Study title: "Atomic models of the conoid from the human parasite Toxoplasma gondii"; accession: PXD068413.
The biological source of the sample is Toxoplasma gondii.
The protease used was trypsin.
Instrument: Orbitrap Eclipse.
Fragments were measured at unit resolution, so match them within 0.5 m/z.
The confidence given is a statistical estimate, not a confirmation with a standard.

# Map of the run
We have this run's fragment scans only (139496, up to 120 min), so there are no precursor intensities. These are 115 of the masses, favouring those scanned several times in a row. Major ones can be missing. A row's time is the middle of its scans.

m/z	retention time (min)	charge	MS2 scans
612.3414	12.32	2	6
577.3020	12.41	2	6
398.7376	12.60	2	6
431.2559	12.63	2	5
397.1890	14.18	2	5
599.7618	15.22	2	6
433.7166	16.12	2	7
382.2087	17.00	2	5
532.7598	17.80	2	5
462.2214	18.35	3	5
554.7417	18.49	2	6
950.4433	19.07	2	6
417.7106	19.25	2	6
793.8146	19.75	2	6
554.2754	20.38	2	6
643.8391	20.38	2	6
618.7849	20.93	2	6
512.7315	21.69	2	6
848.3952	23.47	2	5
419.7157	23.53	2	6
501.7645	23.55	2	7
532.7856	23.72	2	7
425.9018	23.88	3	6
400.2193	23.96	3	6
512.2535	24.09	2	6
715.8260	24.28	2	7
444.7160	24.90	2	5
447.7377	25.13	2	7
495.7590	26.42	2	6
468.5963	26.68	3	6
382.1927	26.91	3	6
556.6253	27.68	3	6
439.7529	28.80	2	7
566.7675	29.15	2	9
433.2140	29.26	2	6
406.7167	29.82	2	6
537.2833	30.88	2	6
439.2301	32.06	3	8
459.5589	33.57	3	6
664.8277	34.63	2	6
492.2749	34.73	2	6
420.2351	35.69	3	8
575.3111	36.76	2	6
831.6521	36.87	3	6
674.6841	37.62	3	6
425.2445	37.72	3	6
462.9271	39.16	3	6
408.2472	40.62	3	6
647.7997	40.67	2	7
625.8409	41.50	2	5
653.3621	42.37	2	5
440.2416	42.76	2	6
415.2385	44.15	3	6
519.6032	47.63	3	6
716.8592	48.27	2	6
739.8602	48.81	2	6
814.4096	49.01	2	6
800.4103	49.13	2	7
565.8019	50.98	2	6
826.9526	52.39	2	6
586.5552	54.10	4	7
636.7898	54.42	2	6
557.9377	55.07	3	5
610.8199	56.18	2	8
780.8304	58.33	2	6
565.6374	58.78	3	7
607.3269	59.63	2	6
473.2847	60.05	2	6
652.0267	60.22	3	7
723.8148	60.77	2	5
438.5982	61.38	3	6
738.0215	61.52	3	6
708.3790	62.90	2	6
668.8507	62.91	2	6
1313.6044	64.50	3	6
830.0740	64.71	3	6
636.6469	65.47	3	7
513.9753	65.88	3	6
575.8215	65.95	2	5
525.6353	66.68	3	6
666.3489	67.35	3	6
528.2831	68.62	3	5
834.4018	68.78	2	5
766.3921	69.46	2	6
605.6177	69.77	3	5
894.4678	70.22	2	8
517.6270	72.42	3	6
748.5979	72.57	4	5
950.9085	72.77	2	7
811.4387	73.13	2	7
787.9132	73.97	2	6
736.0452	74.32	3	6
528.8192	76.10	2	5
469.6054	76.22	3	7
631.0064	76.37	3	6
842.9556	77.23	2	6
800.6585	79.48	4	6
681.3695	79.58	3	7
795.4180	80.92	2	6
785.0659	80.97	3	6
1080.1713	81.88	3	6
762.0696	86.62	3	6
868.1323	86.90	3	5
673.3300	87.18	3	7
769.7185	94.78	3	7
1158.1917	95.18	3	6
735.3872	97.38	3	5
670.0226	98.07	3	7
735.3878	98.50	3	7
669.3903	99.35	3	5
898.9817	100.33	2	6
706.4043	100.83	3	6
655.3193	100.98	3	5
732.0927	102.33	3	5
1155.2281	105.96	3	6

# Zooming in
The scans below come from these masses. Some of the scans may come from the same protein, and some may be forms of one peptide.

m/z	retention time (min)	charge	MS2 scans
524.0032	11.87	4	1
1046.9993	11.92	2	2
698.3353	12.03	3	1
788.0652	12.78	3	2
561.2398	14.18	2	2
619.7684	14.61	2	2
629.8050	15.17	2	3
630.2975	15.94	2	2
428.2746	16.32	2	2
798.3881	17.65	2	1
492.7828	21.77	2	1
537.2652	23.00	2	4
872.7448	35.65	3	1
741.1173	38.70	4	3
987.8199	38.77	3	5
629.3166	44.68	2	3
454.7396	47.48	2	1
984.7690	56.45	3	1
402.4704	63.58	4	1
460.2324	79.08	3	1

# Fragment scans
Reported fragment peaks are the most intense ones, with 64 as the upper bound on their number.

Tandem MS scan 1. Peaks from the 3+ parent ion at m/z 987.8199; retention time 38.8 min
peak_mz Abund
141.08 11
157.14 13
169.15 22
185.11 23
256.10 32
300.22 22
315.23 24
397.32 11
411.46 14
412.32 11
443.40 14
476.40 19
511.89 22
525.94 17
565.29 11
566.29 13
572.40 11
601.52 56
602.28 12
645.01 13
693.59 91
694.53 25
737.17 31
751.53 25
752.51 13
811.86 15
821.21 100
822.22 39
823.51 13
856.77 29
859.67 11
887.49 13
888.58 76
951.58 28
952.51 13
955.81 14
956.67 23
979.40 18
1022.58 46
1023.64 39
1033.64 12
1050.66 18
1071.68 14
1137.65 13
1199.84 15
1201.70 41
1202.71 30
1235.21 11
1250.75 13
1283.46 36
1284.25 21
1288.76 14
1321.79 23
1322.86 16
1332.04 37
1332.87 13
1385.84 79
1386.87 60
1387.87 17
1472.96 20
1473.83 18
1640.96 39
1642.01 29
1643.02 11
Match: LADPPAGAGASAAAEAPASPSPASSSAEEKPAK (confidence 99%)
Peak assignments: 821.21: y17++, 693.59: b8 or y14++, 1385.84: y14, 888.58: y30+++, 1386.87: y14 M+1, 601.52: y12++, 1201.70: y12, 1640.96: y17, 1332.04: y30++, 1283.46: y29++, 1202.71: y12 M+1, 856.77: y18++, 1642.01: y17 M+1, 951.58: a12, 315.23: y3, 956.67: y20++, 185.11: b2, 1321.79: b16, 300.22: b3, 1472.96: y15, 476.40: b5-H2O, 1050.66: b13, 1473.83: y15 M+1, 979.40: b12, 1322.86: b16 M+1, 1288.76: y13, 411.46: b10++, 443.40: y4, 823.51: y28+++, 157.14: a2, 645.01: y13++, 1250.75: b15, 1033.64: y10, 572.40: y5, 859.67: y8, 565.29: b6, 397.32: b4

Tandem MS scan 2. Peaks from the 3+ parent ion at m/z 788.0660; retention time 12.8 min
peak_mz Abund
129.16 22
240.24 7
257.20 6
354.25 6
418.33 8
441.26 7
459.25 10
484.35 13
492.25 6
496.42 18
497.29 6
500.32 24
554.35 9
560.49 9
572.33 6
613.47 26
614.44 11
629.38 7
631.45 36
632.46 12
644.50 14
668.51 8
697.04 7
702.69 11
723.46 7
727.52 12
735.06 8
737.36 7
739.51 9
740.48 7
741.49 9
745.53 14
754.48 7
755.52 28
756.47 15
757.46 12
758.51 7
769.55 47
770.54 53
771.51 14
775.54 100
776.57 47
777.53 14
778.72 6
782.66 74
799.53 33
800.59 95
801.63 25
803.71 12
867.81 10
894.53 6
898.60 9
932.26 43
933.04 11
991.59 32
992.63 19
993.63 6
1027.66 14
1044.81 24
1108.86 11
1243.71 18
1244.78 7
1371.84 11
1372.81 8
Match: IREQGSQVESEKPHQEPQQK (confidence 99%)
Peak assignments: 782.66: y13++, 932.26: b16++, 799.53: b7, 991.59: y8, 613.47: b11-H2O++, 1044.81: b18++, 500.32: y4, 129.16: y1-H2O, 992.63: y8 M+1, 496.42: y8++, 1243.71: b11, 1027.66: b9, 757.46: y6, 803.71: b14++, 1371.84: b12, 1108.86: b19++, 867.81: b15++, 560.49: y9++, 739.51: y6-H2O or b19+++, 898.60: b8, 668.51: y11++, 735.06: b13++, 1372.81: b12 M+1, 629.38: y5, 1244.78: b11 M+1, 758.51: y6 M+1, 894.53: y7, 257.20: y2-H2O

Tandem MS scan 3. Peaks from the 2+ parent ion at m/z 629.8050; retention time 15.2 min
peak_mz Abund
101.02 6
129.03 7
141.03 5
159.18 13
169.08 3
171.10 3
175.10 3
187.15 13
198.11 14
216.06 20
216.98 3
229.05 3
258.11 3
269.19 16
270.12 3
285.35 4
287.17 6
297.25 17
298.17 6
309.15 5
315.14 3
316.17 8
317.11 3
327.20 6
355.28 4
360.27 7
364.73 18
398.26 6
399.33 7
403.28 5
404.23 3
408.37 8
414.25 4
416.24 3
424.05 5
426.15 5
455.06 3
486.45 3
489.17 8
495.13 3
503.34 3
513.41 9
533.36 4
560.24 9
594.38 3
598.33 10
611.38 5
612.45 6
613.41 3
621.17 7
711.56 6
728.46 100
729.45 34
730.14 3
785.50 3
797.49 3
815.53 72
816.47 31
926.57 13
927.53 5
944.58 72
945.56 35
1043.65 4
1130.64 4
Match: GASVESPAAENAR (confidence 99%)
Peak assignments: 728.46: y7, 815.53: y8, 944.58: y9, 945.56: y9 M+1, 729.45: y7 M+1, 816.47: y8 M+1, 216.06: b3, 364.73: y7++, 297.25: b4-H2O, 198.11: b3-H2O, 926.57: y9-H2O, 513.41: y10-H2O++ or b6-H2O, 560.24: y5, 316.17: y6++, 408.37: y8++, 489.17: y4, 360.27: y3, 129.03: b2, 101.02: a2, 287.17: a4, 426.15: b5-H2O, 1043.65: y10, 1130.64: y11, 315.14: b4, 175.10: y1, 797.49: y8-H2O, 416.24: a5, 229.05: y2-NH3

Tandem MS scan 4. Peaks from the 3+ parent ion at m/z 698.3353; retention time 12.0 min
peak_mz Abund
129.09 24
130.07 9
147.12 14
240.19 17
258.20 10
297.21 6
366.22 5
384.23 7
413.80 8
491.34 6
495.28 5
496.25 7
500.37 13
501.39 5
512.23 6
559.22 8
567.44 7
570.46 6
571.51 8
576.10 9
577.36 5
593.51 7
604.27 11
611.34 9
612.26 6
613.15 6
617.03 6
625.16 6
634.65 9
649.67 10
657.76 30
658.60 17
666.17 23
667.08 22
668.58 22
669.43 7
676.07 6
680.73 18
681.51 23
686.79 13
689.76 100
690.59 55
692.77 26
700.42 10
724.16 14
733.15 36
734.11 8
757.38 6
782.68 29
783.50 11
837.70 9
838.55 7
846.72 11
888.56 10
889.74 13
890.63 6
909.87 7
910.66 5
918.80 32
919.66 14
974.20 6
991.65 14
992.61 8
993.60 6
Compared with scan 2, the neutral mass is about 269.19 Da lighter. Shared peaks include scan 2's y4, y6, y8, y11++ and y13++.
Match: EQGSQVESEKPHQEPQQK (confidence 99%)
Peak assignments: 733.15: y12++ or b13++, 918.80: y16++, 782.68: y13++, 692.77: precursor-H2O+++, 668.58: y11++, 240.19: b2-H2O, 991.65: y8, 147.12: y1, 724.16: b13-H2O++ or y12-H2O++, 500.37: y4, 846.72: y14++, 258.20: b2, 611.34: b6-H2O or y5-H2O, 992.61: y8 M+1, 384.23: b4-H2O, 297.21: b3-H2O, 757.38: y6, 625.16: y10++, 512.23: b5-H2O, 501.39: y4 M+1

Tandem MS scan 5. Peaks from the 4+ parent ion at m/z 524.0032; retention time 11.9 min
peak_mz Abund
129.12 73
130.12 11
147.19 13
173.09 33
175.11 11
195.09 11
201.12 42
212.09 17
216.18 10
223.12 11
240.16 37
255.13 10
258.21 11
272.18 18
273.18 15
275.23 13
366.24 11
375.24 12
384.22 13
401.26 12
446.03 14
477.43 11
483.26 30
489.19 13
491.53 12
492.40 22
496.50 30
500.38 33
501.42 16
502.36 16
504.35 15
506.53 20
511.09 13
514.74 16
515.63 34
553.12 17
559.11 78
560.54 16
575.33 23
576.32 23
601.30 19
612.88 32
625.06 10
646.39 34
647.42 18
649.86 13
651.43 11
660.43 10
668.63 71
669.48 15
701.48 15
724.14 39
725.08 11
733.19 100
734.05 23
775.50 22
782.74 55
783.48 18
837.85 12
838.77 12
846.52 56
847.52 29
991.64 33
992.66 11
Same neutral mass as scan 4, in a different charge state and at about the same time. Shared peaks include that scan's b2, y1, y4, y8, y10++, y13++ and y14++.
Match: EQGSQVESEKPHQEPQQK (confidence 99%)
Peak assignments: 733.19: y12++ or b13++, 129.12: y1-H2O, 668.63: y11++ or b12++, 846.52: y14++, 782.74: y13++, 240.16: b2-H2O, 991.64: y8, 500.38: y4, 612.88: y16+++, 496.50: y8++, 560.54: y9++, 147.19: y1, 275.23: y2, 489.19: y12+++ or b13+++, 384.22: b4-H2O, 258.21: b2, 992.66: y8 M+1, 625.06: y10++

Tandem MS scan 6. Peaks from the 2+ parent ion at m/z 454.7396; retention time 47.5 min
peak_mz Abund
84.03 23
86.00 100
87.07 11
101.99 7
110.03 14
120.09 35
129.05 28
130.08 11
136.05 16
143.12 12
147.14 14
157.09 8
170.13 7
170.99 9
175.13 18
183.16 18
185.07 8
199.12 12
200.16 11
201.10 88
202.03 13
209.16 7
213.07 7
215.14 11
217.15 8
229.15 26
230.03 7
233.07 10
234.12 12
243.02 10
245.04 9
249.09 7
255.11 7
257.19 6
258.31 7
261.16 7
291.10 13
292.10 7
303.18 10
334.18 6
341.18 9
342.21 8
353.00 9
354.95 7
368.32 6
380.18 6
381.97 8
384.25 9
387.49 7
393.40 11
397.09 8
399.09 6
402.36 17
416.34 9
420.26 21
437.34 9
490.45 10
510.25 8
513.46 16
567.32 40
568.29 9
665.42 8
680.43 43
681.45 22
Match: DLLFEGSK (confidence 99%)
Peak assignments: 86.00: Imm-L/I, 201.10: a2, 680.43: y6, 567.32: y5, 120.09: Imm-F, 229.15: b2, 681.45: y6 M+1, 420.26: y4, 147.14: y1, 291.10: y3, 234.12: y2, 568.29: y5 M+1, 217.15: y2-NH3, 342.21: b3

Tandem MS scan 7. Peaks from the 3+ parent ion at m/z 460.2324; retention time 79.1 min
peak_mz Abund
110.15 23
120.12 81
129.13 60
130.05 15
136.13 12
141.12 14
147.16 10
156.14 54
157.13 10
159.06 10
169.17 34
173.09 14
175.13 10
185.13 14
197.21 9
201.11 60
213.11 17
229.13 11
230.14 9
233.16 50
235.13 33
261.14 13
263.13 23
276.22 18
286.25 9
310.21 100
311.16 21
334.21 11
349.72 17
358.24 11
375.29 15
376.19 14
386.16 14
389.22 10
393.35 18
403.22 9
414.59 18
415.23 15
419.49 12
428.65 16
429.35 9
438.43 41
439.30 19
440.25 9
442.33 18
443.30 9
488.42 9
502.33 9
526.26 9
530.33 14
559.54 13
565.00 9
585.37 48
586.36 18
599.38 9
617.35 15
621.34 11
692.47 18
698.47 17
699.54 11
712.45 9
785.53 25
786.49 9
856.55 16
Match: M[Oxidation]LDFASLFKPGH (confidence 99%)
Peak assignments: 310.21: y3, 120.12: Imm-F, 156.14: y1, 233.16: a2, 585.37: y5, 438.43: y4, 785.53: y7, 110.15: Imm-H, 393.35: y7++, 586.36: y5 M+1, 213.11: y2, 349.72: y6++, 698.47: y6, 856.55: y8, 261.14: b2, 358.24: b3-H2O, 786.49: y7 M+1, 502.33: y9++

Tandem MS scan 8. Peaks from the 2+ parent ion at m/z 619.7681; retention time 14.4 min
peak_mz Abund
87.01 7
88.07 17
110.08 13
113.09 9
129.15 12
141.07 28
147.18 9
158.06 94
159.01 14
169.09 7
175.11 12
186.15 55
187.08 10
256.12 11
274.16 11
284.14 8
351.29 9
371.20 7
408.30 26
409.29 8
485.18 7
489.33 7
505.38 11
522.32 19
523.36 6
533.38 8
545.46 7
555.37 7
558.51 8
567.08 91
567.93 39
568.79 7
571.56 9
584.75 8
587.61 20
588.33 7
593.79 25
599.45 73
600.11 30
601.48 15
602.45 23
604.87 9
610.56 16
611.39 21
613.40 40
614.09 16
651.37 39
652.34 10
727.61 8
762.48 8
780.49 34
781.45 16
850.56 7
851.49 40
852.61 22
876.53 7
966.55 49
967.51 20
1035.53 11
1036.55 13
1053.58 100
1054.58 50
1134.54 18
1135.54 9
Match: NASDAEENGGFK (confidence 99%)
Peak assignments: 1053.58: y10, 158.06: a2, 186.15: b2, 1054.58: y10 M+1, 966.55: y9, 851.49: y8, 651.37: y6, 780.49: y7, 408.30: y4, 852.61: y8 M+1, 967.51: y9 M+1, 522.32: y5, 781.45: y7 M+1, 1036.55: y10-NH3, 129.15: y1-H2O, 505.38: y5-NH3, 256.12: b3-NH3, 1035.53: y10-H2O, 652.34: y6 M+1, 351.29: y3, 147.18: y1, 409.29: y4 M+1, 762.48: y7-H2O, 371.20: b4-NH3, 588.33: b6, 87.01: a1, 169.09: b2-NH3, 523.36: y5 M+1

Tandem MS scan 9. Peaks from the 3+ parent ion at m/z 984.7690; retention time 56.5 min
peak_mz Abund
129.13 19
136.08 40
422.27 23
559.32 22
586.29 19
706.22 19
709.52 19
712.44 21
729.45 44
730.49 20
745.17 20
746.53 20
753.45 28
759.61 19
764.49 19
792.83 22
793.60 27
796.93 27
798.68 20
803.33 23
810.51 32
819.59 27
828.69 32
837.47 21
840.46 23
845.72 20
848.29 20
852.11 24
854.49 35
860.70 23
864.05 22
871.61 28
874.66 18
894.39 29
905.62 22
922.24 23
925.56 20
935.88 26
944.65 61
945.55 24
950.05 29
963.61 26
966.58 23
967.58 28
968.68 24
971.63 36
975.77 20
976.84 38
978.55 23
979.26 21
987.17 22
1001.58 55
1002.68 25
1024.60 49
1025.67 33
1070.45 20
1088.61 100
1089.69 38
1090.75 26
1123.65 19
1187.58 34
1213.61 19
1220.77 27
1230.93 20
Match: VKDFVYSEGVDM[Oxidation]ESYVSGSQGSYM[Oxidation]QK (confidence 90%)
Peak assignments: 1088.61: y10, 944.65: y8, 1001.58: y9, 729.45: y6, 136.08: Imm-Y, 976.84: b17++, 1089.69: y10 M+1, 1187.58: y11, 967.58: b17-H2O++, 1002.68: y9 M+1, 945.55: y8 M+1, 422.27: y3, 840.46: y7-NH3, 712.44: y6-NH3, 730.49: y6 M+1, 874.66: b15-H2O++

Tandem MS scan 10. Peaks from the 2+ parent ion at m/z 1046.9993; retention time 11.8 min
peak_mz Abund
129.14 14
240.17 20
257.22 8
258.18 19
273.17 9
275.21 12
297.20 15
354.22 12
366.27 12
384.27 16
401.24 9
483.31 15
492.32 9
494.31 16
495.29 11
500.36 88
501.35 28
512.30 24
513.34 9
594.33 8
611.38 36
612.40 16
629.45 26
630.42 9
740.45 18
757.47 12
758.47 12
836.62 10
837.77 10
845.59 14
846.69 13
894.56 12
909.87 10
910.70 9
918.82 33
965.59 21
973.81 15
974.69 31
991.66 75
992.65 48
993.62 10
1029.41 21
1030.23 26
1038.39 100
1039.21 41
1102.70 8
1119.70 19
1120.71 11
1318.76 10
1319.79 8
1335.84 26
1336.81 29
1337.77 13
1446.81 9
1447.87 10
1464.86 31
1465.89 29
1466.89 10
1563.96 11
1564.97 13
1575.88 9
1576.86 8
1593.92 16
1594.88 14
The same neutral mass as scan 4, at another charge and at about the same time. Recurring here: scan 4's b2, y4, y6, y8 and y16++.
Match: EQGSQVESEKPHQEPQQK (confidence 99%)
Peak assignments: 1038.39: precursor-H2O++, 500.36: y4, 991.66: y8, 992.65: y8 M+1, 611.38: b6-H2O, 918.82: y16++, 1464.86: y12, 1336.81: b12, 1465.89: y12 M+1, 501.35: y4 M+1, 629.45: b6 or y5, 1335.84: y11, 512.30: b5-H2O, 240.17: b2-H2O, 1119.70: y9, 258.18: b2, 740.45: b7-H2O, 384.27: b4-H2O, 1593.92: b14, 483.31: y4-NH3, 297.20: b3-H2O, 845.59: b8, 1594.88: b14 M+1, 1337.77: b12 M+1, 1564.97: y13 M+1, 757.47: y6, 758.47: b7, 894.56: y7, 275.21: y2, 1120.71: y9 M+1, 1563.96: y13, 1447.87: y12-NH3 or b13-NH3, 1318.76: b12-H2O or y11-NH3, 1446.81: b13-H2O or y12-H2O, 1575.88: b14-H2O, 257.22: y2-H2O, 1102.70: b10

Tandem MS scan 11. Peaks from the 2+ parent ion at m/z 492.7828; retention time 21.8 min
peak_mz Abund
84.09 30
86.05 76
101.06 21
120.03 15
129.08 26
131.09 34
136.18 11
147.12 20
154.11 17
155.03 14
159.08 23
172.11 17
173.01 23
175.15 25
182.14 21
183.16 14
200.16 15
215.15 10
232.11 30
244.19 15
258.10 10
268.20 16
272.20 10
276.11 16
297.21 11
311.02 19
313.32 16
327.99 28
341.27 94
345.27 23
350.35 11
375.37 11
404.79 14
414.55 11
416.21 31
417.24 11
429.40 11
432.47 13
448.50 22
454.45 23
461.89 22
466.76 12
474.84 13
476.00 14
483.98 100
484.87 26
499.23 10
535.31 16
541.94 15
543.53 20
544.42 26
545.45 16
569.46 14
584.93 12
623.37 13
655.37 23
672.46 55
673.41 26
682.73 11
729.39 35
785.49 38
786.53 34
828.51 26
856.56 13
Match: QAIQQALGR (confidence 99%)
Peak assignments: 483.98: precursor-H2O++, 86.05: Imm-L/I, 672.46: y6, 785.49: y7, 416.21: y4, 232.11: y2, 673.41: y6 M+1, 544.42: y5, 175.15: y1, 345.27: y3, 182.14: b2-H2O, 101.06: a1, 172.11: a2, 313.32: b3, 200.16: b2, 569.46: b5, 856.56: y8, 623.37: b6-NH3, 417.24: y4 M+1, 215.15: y2-NH3

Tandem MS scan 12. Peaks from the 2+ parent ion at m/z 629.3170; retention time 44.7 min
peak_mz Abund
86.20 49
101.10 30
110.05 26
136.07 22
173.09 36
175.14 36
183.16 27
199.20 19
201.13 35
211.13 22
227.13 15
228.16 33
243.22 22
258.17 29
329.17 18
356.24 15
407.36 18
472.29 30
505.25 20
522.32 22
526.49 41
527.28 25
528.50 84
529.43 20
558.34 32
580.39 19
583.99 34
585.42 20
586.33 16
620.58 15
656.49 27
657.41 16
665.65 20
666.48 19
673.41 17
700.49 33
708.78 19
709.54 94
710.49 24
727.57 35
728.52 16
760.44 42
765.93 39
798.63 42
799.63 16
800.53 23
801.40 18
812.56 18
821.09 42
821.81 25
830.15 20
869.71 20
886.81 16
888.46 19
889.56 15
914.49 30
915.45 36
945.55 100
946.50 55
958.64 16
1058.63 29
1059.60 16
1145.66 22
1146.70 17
Match: SDPC[Carbamidomethyl]AAALPLSR (confidence 99%)
Peak assignments: 528.50: y10++, 86.20: Imm-L/I, 798.63: y8, 175.14: y1 or a2, 727.57: y7, 472.29: y4, 656.49: y6, 585.42: y5, 673.41: b7, 958.64: y9, 728.52: y7 M+1, 799.63: y8 M+1, 657.41: y6 M+1, 620.58: precursor-H2O++

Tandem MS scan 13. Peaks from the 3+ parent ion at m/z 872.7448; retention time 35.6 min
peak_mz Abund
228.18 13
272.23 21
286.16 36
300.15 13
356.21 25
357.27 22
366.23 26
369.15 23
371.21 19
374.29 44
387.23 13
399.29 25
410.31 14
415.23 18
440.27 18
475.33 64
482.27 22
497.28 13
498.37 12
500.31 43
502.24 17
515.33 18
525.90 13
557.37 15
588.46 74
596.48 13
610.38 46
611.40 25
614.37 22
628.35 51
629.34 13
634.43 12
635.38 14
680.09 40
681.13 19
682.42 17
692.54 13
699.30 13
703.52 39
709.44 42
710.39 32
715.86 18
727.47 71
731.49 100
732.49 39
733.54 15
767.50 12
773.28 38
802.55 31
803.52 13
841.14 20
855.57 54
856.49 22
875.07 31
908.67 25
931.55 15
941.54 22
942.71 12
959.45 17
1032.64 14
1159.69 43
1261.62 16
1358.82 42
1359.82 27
Match: ADIPSDDSPSTTAPGTATEAPPQHPR (confidence 90%)
Peak assignments: 731.49: y6, 1358.82: y13, 680.09: y13++, 732.49: y6 M+1, 773.28: y23+++, 802.55: y7, 1359.82: y13 M+1, 908.67: y18++, 272.23: y2, 715.86: y14++, 1261.62: y12, 931.55: y8, 1032.64: y9, 635.38: y19+++, 803.52: y7 M+1, 300.15: b3, 634.43: y5

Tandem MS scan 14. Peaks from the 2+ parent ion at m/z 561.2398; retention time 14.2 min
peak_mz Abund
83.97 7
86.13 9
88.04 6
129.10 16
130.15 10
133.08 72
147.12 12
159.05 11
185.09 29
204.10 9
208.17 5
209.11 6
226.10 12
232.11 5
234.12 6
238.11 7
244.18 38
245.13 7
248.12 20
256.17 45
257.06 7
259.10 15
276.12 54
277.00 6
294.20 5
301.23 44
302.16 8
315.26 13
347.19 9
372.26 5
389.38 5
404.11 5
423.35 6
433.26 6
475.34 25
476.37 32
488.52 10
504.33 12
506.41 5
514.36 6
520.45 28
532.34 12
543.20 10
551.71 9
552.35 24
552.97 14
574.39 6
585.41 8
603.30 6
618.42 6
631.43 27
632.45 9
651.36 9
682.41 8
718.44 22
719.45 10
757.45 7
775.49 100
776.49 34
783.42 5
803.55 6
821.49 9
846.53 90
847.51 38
Match: DC[Carbamidomethyl]AGSGVC[Carbamidomethyl]APK (confidence 99%)
Peak assignments: 775.49: y8, 846.53: y9, 276.12: b2, 244.18: y2, 847.51: y9 M+1, 776.49: y8 M+1, 631.43: y6, 475.34: y4, 552.35: precursor-H2O++, 718.44: y7, 248.12: a2, 129.10: y1-H2O, 315.26: y3, 147.12: y1, 719.45: y7 M+1, 632.45: y6 M+1, 347.19: b3, 757.45: y8-H2O, 574.39: y5, 88.04: a1, 404.11: b4

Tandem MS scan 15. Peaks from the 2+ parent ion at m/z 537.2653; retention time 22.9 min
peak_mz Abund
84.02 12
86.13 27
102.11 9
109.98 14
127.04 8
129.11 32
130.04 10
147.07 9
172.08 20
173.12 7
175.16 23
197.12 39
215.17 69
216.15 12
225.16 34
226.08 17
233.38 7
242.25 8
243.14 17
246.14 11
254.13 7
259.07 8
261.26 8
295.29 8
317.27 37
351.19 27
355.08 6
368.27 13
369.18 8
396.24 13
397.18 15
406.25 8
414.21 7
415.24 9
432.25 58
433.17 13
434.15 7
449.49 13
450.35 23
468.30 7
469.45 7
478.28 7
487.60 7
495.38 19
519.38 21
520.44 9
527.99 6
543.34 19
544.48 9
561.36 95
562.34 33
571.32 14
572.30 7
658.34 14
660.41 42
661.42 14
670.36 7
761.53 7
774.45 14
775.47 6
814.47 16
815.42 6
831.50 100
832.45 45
Match: ELGNVEDAAR (confidence 99%)
Peak assignments: 831.50: y8, 561.36: y5, 215.17: a2, 432.25: y4, 832.45: y8 M+1, 660.41: y6, 317.27: y3, 225.16: b2-H2O, 562.34: y5 M+1, 86.13: Imm-L/I, 175.16: y1, 543.34: y5-H2O, 495.38: b5-H2O, 243.14: b2, 814.47: y8-NH3, 397.18: b4-NH3, 661.42: y6 M+1, 774.45: y7, 433.17: y4 M+1, 396.24: b4-H2O, 246.14: y2, 415.24: y4-NH3, 544.48: y5-H2O M+1, 102.11: a1, 775.47: y7 M+1, 815.42: y8-NH3 M+1

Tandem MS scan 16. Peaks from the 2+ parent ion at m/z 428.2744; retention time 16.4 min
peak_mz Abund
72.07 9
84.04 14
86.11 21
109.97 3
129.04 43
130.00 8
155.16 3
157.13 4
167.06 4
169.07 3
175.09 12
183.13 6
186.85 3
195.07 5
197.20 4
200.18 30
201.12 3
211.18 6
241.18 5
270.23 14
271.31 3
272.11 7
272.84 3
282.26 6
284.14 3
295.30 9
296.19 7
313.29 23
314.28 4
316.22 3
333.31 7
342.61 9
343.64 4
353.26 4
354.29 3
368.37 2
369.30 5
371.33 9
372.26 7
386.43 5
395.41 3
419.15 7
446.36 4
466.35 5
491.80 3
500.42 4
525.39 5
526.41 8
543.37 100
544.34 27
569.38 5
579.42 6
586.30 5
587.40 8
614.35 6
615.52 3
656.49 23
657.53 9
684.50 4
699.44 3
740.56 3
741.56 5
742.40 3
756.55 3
Match: AKIPLASR (confidence 98%)
Peak assignments: 543.37: y5, 200.18: b2, 544.34: y5 M+1, 656.49: y6, 313.29: b3, 86.11: Imm-L/I, 175.09: y1, 657.53: y6 M+1, 295.30: b3-H2O, 333.31: y3, 183.13: b2-NH3, 525.39: y5-H2O, 157.13: y1-H2O, 446.36: y4, 316.22: y3-NH3

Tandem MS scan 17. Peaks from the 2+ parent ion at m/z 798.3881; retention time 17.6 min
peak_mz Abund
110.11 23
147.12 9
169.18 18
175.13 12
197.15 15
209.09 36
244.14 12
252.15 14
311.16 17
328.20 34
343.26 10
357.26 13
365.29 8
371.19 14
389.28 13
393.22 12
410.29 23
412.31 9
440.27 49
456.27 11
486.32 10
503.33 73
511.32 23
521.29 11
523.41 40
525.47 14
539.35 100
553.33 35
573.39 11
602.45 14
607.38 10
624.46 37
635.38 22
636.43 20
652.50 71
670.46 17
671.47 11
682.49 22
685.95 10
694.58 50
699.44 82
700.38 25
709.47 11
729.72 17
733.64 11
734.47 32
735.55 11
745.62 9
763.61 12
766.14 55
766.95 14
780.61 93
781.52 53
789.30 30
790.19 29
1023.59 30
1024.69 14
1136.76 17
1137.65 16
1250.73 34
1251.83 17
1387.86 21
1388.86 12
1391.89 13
Match: HAHNLSSNVGEFQR (confidence 99%)
Peak assignments: 694.58: y12++, 209.09: b2, 328.20: b3-H2O, 1250.73: y11, 1023.59: y9, 789.30: precursor-H2O++, 1387.86: y12, 1136.76: y10, 1251.83: y11 M+1, 1024.69: y9 M+1, 175.13: y1, 1388.86: y12 M+1, 573.39: b5

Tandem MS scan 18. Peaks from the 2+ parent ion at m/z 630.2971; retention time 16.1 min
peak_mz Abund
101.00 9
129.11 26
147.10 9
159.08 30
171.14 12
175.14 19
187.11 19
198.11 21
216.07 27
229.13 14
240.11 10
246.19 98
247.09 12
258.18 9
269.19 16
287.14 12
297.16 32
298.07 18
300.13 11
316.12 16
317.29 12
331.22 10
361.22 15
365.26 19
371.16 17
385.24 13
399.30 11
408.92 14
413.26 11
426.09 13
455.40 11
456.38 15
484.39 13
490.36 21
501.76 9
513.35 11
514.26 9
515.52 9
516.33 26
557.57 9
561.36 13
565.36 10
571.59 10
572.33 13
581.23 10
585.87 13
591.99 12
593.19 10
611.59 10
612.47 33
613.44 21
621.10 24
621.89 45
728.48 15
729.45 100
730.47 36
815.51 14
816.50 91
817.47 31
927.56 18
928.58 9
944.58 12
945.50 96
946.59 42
Against scan 3, the neutral mass is about 0.98 Da heavier. The peaks in common include that scan's b2, b3 and y1.
Match: GASVESPAAEN[Deamidated]AR (confidence 99%)
Peak assignments: 729.45: y7, 246.19: y2, 945.50: y9, 816.50: y8, 946.59: y9 M+1, 730.47: y7 M+1, 297.16: b4-H2O, 817.47: y8 M+1, 216.07: b3, 129.11: b2, 198.11: b3-H2O, 490.36: y4, 365.26: y7++, 175.14: y1, 361.22: y3, 408.92: y8++, 561.36: y5, 287.14: a4, 513.35: b6-H2O

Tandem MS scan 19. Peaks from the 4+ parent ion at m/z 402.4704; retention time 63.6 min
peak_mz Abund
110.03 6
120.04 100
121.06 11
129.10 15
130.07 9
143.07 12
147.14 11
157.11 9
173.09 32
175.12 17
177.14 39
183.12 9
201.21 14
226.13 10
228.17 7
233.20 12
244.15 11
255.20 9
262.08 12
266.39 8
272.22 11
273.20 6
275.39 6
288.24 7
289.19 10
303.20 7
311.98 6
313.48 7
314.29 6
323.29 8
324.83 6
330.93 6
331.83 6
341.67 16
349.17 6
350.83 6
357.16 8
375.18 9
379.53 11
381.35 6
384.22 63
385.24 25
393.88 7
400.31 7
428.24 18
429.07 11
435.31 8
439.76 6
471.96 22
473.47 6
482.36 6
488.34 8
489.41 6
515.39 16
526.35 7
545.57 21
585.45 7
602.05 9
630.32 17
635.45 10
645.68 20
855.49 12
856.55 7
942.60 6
Match: GFLSLFSPKN[Deamidated]DKPR (confidence 98%)
Peak assignments: 120.04: Imm-F, 177.14: a2, 471.96: y8++, 545.57: y9++, 645.68: y11++, 428.24: y7++, 175.12: y1, 630.32: y5, 515.39: y4, 855.49: y7, 272.22: y2, 255.20: y2-NH3, 602.05: y10++, 157.11: y1-H2O, 856.55: y7 M+1, 400.31: y3, 942.60: y8

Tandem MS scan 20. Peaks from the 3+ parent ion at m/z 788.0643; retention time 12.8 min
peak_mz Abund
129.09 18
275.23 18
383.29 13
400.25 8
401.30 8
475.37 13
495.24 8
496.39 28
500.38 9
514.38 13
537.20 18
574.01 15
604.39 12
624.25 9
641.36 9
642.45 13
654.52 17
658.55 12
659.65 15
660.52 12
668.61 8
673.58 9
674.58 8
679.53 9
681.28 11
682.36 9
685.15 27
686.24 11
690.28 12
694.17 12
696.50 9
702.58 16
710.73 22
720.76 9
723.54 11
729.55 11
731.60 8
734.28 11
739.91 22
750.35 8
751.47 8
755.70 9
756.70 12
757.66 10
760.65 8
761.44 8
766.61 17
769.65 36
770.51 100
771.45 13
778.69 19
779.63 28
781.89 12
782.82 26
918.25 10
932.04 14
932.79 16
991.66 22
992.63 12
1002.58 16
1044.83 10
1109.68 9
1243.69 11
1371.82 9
The same precursor as scan 2 and at about the same time. Recurring here: that scan's b11, b12, b16++, b18++, y4, y8, y8++ and y11++.
Match: IREQGSQVESEKPHQEPQQK (confidence 90%)
Peak assignments: 496.39: y8++, 991.66: y8, 275.23: y2, 932.04: b16++, 514.38: b9++, 992.63: y8 M+1, 1243.69: b11, 1044.83: b18++, 500.38: y4, 1371.82: b12, 400.25: b7++, 668.61: y11++

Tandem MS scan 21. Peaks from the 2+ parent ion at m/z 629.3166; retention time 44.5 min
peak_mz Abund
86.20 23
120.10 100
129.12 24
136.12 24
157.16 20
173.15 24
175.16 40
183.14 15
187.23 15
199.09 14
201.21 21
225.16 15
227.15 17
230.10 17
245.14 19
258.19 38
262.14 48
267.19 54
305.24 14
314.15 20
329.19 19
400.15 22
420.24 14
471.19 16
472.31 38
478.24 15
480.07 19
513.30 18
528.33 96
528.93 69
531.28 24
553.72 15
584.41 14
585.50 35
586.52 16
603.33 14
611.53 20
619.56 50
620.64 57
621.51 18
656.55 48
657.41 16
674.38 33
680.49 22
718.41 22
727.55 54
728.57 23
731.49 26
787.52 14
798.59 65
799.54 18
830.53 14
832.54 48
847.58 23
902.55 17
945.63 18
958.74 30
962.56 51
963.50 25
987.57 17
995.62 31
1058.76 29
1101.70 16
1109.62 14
Same precursor as scan 12 and at about the same time. Recurring here: that scan's y4, y5, y6, y7, y8, y9 and y10++.
Match: SDPC[Carbamidomethyl]AAALPLSR (confidence 99%)
Peak assignments: 528.33: y10++, 798.59: y8, 620.64: precursor-H2O++, 727.55: y7, 262.14: y2, 656.55: y6, 175.16: y1 or a2, 472.31: y4, 585.50: y5, 958.74: y9, 531.28: b5, 86.20: Imm-L/I, 728.57: y7 M+1, 400.15: y8++, 157.16: y1-H2O, 480.07: y9++, 245.14: y2-NH3, 513.30: b5-H2O, 799.54: y8 M+1, 586.52: y5 M+1, 657.41: y6 M+1, 584.41: b6-H2O

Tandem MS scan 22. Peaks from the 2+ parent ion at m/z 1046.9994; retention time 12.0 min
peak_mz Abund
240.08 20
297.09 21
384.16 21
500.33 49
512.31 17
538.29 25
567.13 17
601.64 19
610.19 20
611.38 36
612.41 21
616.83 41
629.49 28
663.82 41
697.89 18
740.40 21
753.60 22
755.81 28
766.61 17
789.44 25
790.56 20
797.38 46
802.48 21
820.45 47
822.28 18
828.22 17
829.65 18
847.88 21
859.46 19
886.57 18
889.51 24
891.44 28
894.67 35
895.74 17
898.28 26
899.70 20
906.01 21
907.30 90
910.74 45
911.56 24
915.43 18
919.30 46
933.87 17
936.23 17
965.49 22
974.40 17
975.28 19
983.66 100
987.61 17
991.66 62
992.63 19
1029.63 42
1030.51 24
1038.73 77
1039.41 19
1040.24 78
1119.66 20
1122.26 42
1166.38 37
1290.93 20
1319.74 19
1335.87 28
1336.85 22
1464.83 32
Same precursor as scan 10 and at about the same time. Shared peaks include scan 10's y4, y7, y8, y9, y11 and y12.
Match: EQGSQVESEKPHQEPQQK (confidence 99%)
Peak assignments: 991.66: y8, 500.33: y4, 611.38: b6-H2O, 894.67: y7, 1464.83: y12, 629.49: y5 or b6, 1335.87: y11, 740.40: b7-H2O, 1119.66: y9, 992.63: y8 M+1, 1319.74: b12-NH3, 895.74: y7 M+1, 512.31: b5-H2O

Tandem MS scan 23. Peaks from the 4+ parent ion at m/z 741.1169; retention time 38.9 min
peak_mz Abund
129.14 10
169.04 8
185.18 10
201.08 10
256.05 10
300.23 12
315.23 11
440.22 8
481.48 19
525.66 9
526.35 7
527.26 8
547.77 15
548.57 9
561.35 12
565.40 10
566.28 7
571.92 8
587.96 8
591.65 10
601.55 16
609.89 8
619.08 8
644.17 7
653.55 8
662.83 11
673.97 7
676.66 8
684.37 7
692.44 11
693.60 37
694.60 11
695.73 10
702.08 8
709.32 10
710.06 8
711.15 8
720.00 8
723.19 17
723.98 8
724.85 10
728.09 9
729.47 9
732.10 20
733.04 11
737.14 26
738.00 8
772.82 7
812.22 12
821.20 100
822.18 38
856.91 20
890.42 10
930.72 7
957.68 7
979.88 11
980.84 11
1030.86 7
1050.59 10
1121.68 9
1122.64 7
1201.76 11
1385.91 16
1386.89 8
The same neutral mass as scan 1, in a different charge state and at about the same time. Shared peaks include scan 1's b6, b13, y3, y12, y12++, y14, y17++ and y18++.
Match: LADPPAGAGASAAAEAPASPSPASSSAEEKPAK (confidence 99%)
Peak assignments: 821.20: y17++, 693.60: b8 or y14++, 856.91: y18++, 1385.91: y14, 601.55: y12++, 300.23: b3, 812.22: y17-H2O++, 315.23: y3, 1201.76: y12, 565.40: b6, 185.18: b2, 1050.59: b13, 1121.68: b14, 1386.89: y14 M+1, 710.06: b17++, 1122.64: b14 M+1

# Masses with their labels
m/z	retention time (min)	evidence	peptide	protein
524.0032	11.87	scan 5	EQGSQVESEKPHQEPQQK	Transmembrane protein (S8GC70)
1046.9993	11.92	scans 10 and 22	EQGSQVESEKPHQEPQQK	Transmembrane protein (S8GC70)
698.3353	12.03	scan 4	EQGSQVESEKPHQEPQQK	Transmembrane protein (S8GC70)
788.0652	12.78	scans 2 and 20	IREQGSQVESEKPHQEPQQK	Transmembrane protein (S8GC70)
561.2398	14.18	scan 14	DC[Carbamidomethyl]AGSGVC[Carbamidomethyl]APK	Transmembrane protein (S8GC70)
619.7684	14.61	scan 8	NASDAEENGGFK	Transmembrane protein (A0A125YRZ2)
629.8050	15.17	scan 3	GASVESPAAENAR	Transmembrane protein (S8GC70)
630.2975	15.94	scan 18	GASVESPAAEN[Deamidated]AR	Transmembrane protein (S8GC70)
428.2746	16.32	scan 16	AKIPLASR	Transmembrane protein (S8GC70)
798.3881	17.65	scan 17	HAHNLSSNVGEFQR	Uncharacterized protein (S8EZC4)
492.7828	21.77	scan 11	QAIQQALGR	RNA cytidine acetyltransferase (S8EUM7)
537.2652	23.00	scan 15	ELGNVEDAAR	Transmembrane protein (S8GC70)
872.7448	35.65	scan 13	ADIPSDDSPSTTAPGTATEAPPQHPR	RING-type E3 ubiquitin transferase (A0A125YZI9)
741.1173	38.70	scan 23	LADPPAGAGASAAAEAPASPSPASSSAEEKPAK	Transmembrane protein (S8GC70)
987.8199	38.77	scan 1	LADPPAGAGASAAAEAPASPSPASSSAEEKPAK	Transmembrane protein (S8GC70)
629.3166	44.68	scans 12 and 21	SDPC[Carbamidomethyl]AAALPLSR	Transmembrane protein (A0A125YRZ2)
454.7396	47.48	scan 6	DLLFEGSK	RING-type E3 ubiquitin transferase (A0A125YZI9)
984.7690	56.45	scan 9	VKDFVYSEGVDM[Oxidation]ESYVSGSQGSYM[Oxidation]QK	Uncharacterized protein (S8EZC4)
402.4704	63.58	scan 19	GFLSLFSPKN[Deamidated]DKPR	Transmembrane protein (S8GC70)
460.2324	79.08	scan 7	M[Oxidation]LDFASLFKPGH	Uncharacterized protein (S8EZC4)

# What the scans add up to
- Scans 1, 2, 3, 4, 5, 10, 14, 15, 16, 18, 19, 20, 22 and 23: 8 peptides of Transmembrane protein (TGME49_313070, S8GC70). These scans cover residues 150-209, 211-230, 245-255, 258-265 and 324-333 of its 333 residues.
- Scans 6 and 13: 2 peptides of RING-type E3 ubiquitin transferase (TGME49_304460, A0A125YZI9). These scans cover residues 306-313 and 341-366 of its 710 residues.
- Scans 7, 9 and 17: 3 peptides of Uncharacterized protein (TGME49_215220, S8EZC4). These scans cover residues 360-385, 589-602 and 618-629 of its 629 residues.
- Scans 8, 12 and 21: 2 peptides of Transmembrane protein (TGME49_293400, A0A125YRZ2). These scans cover residues 126-137 and 178-189 of its 258 residues.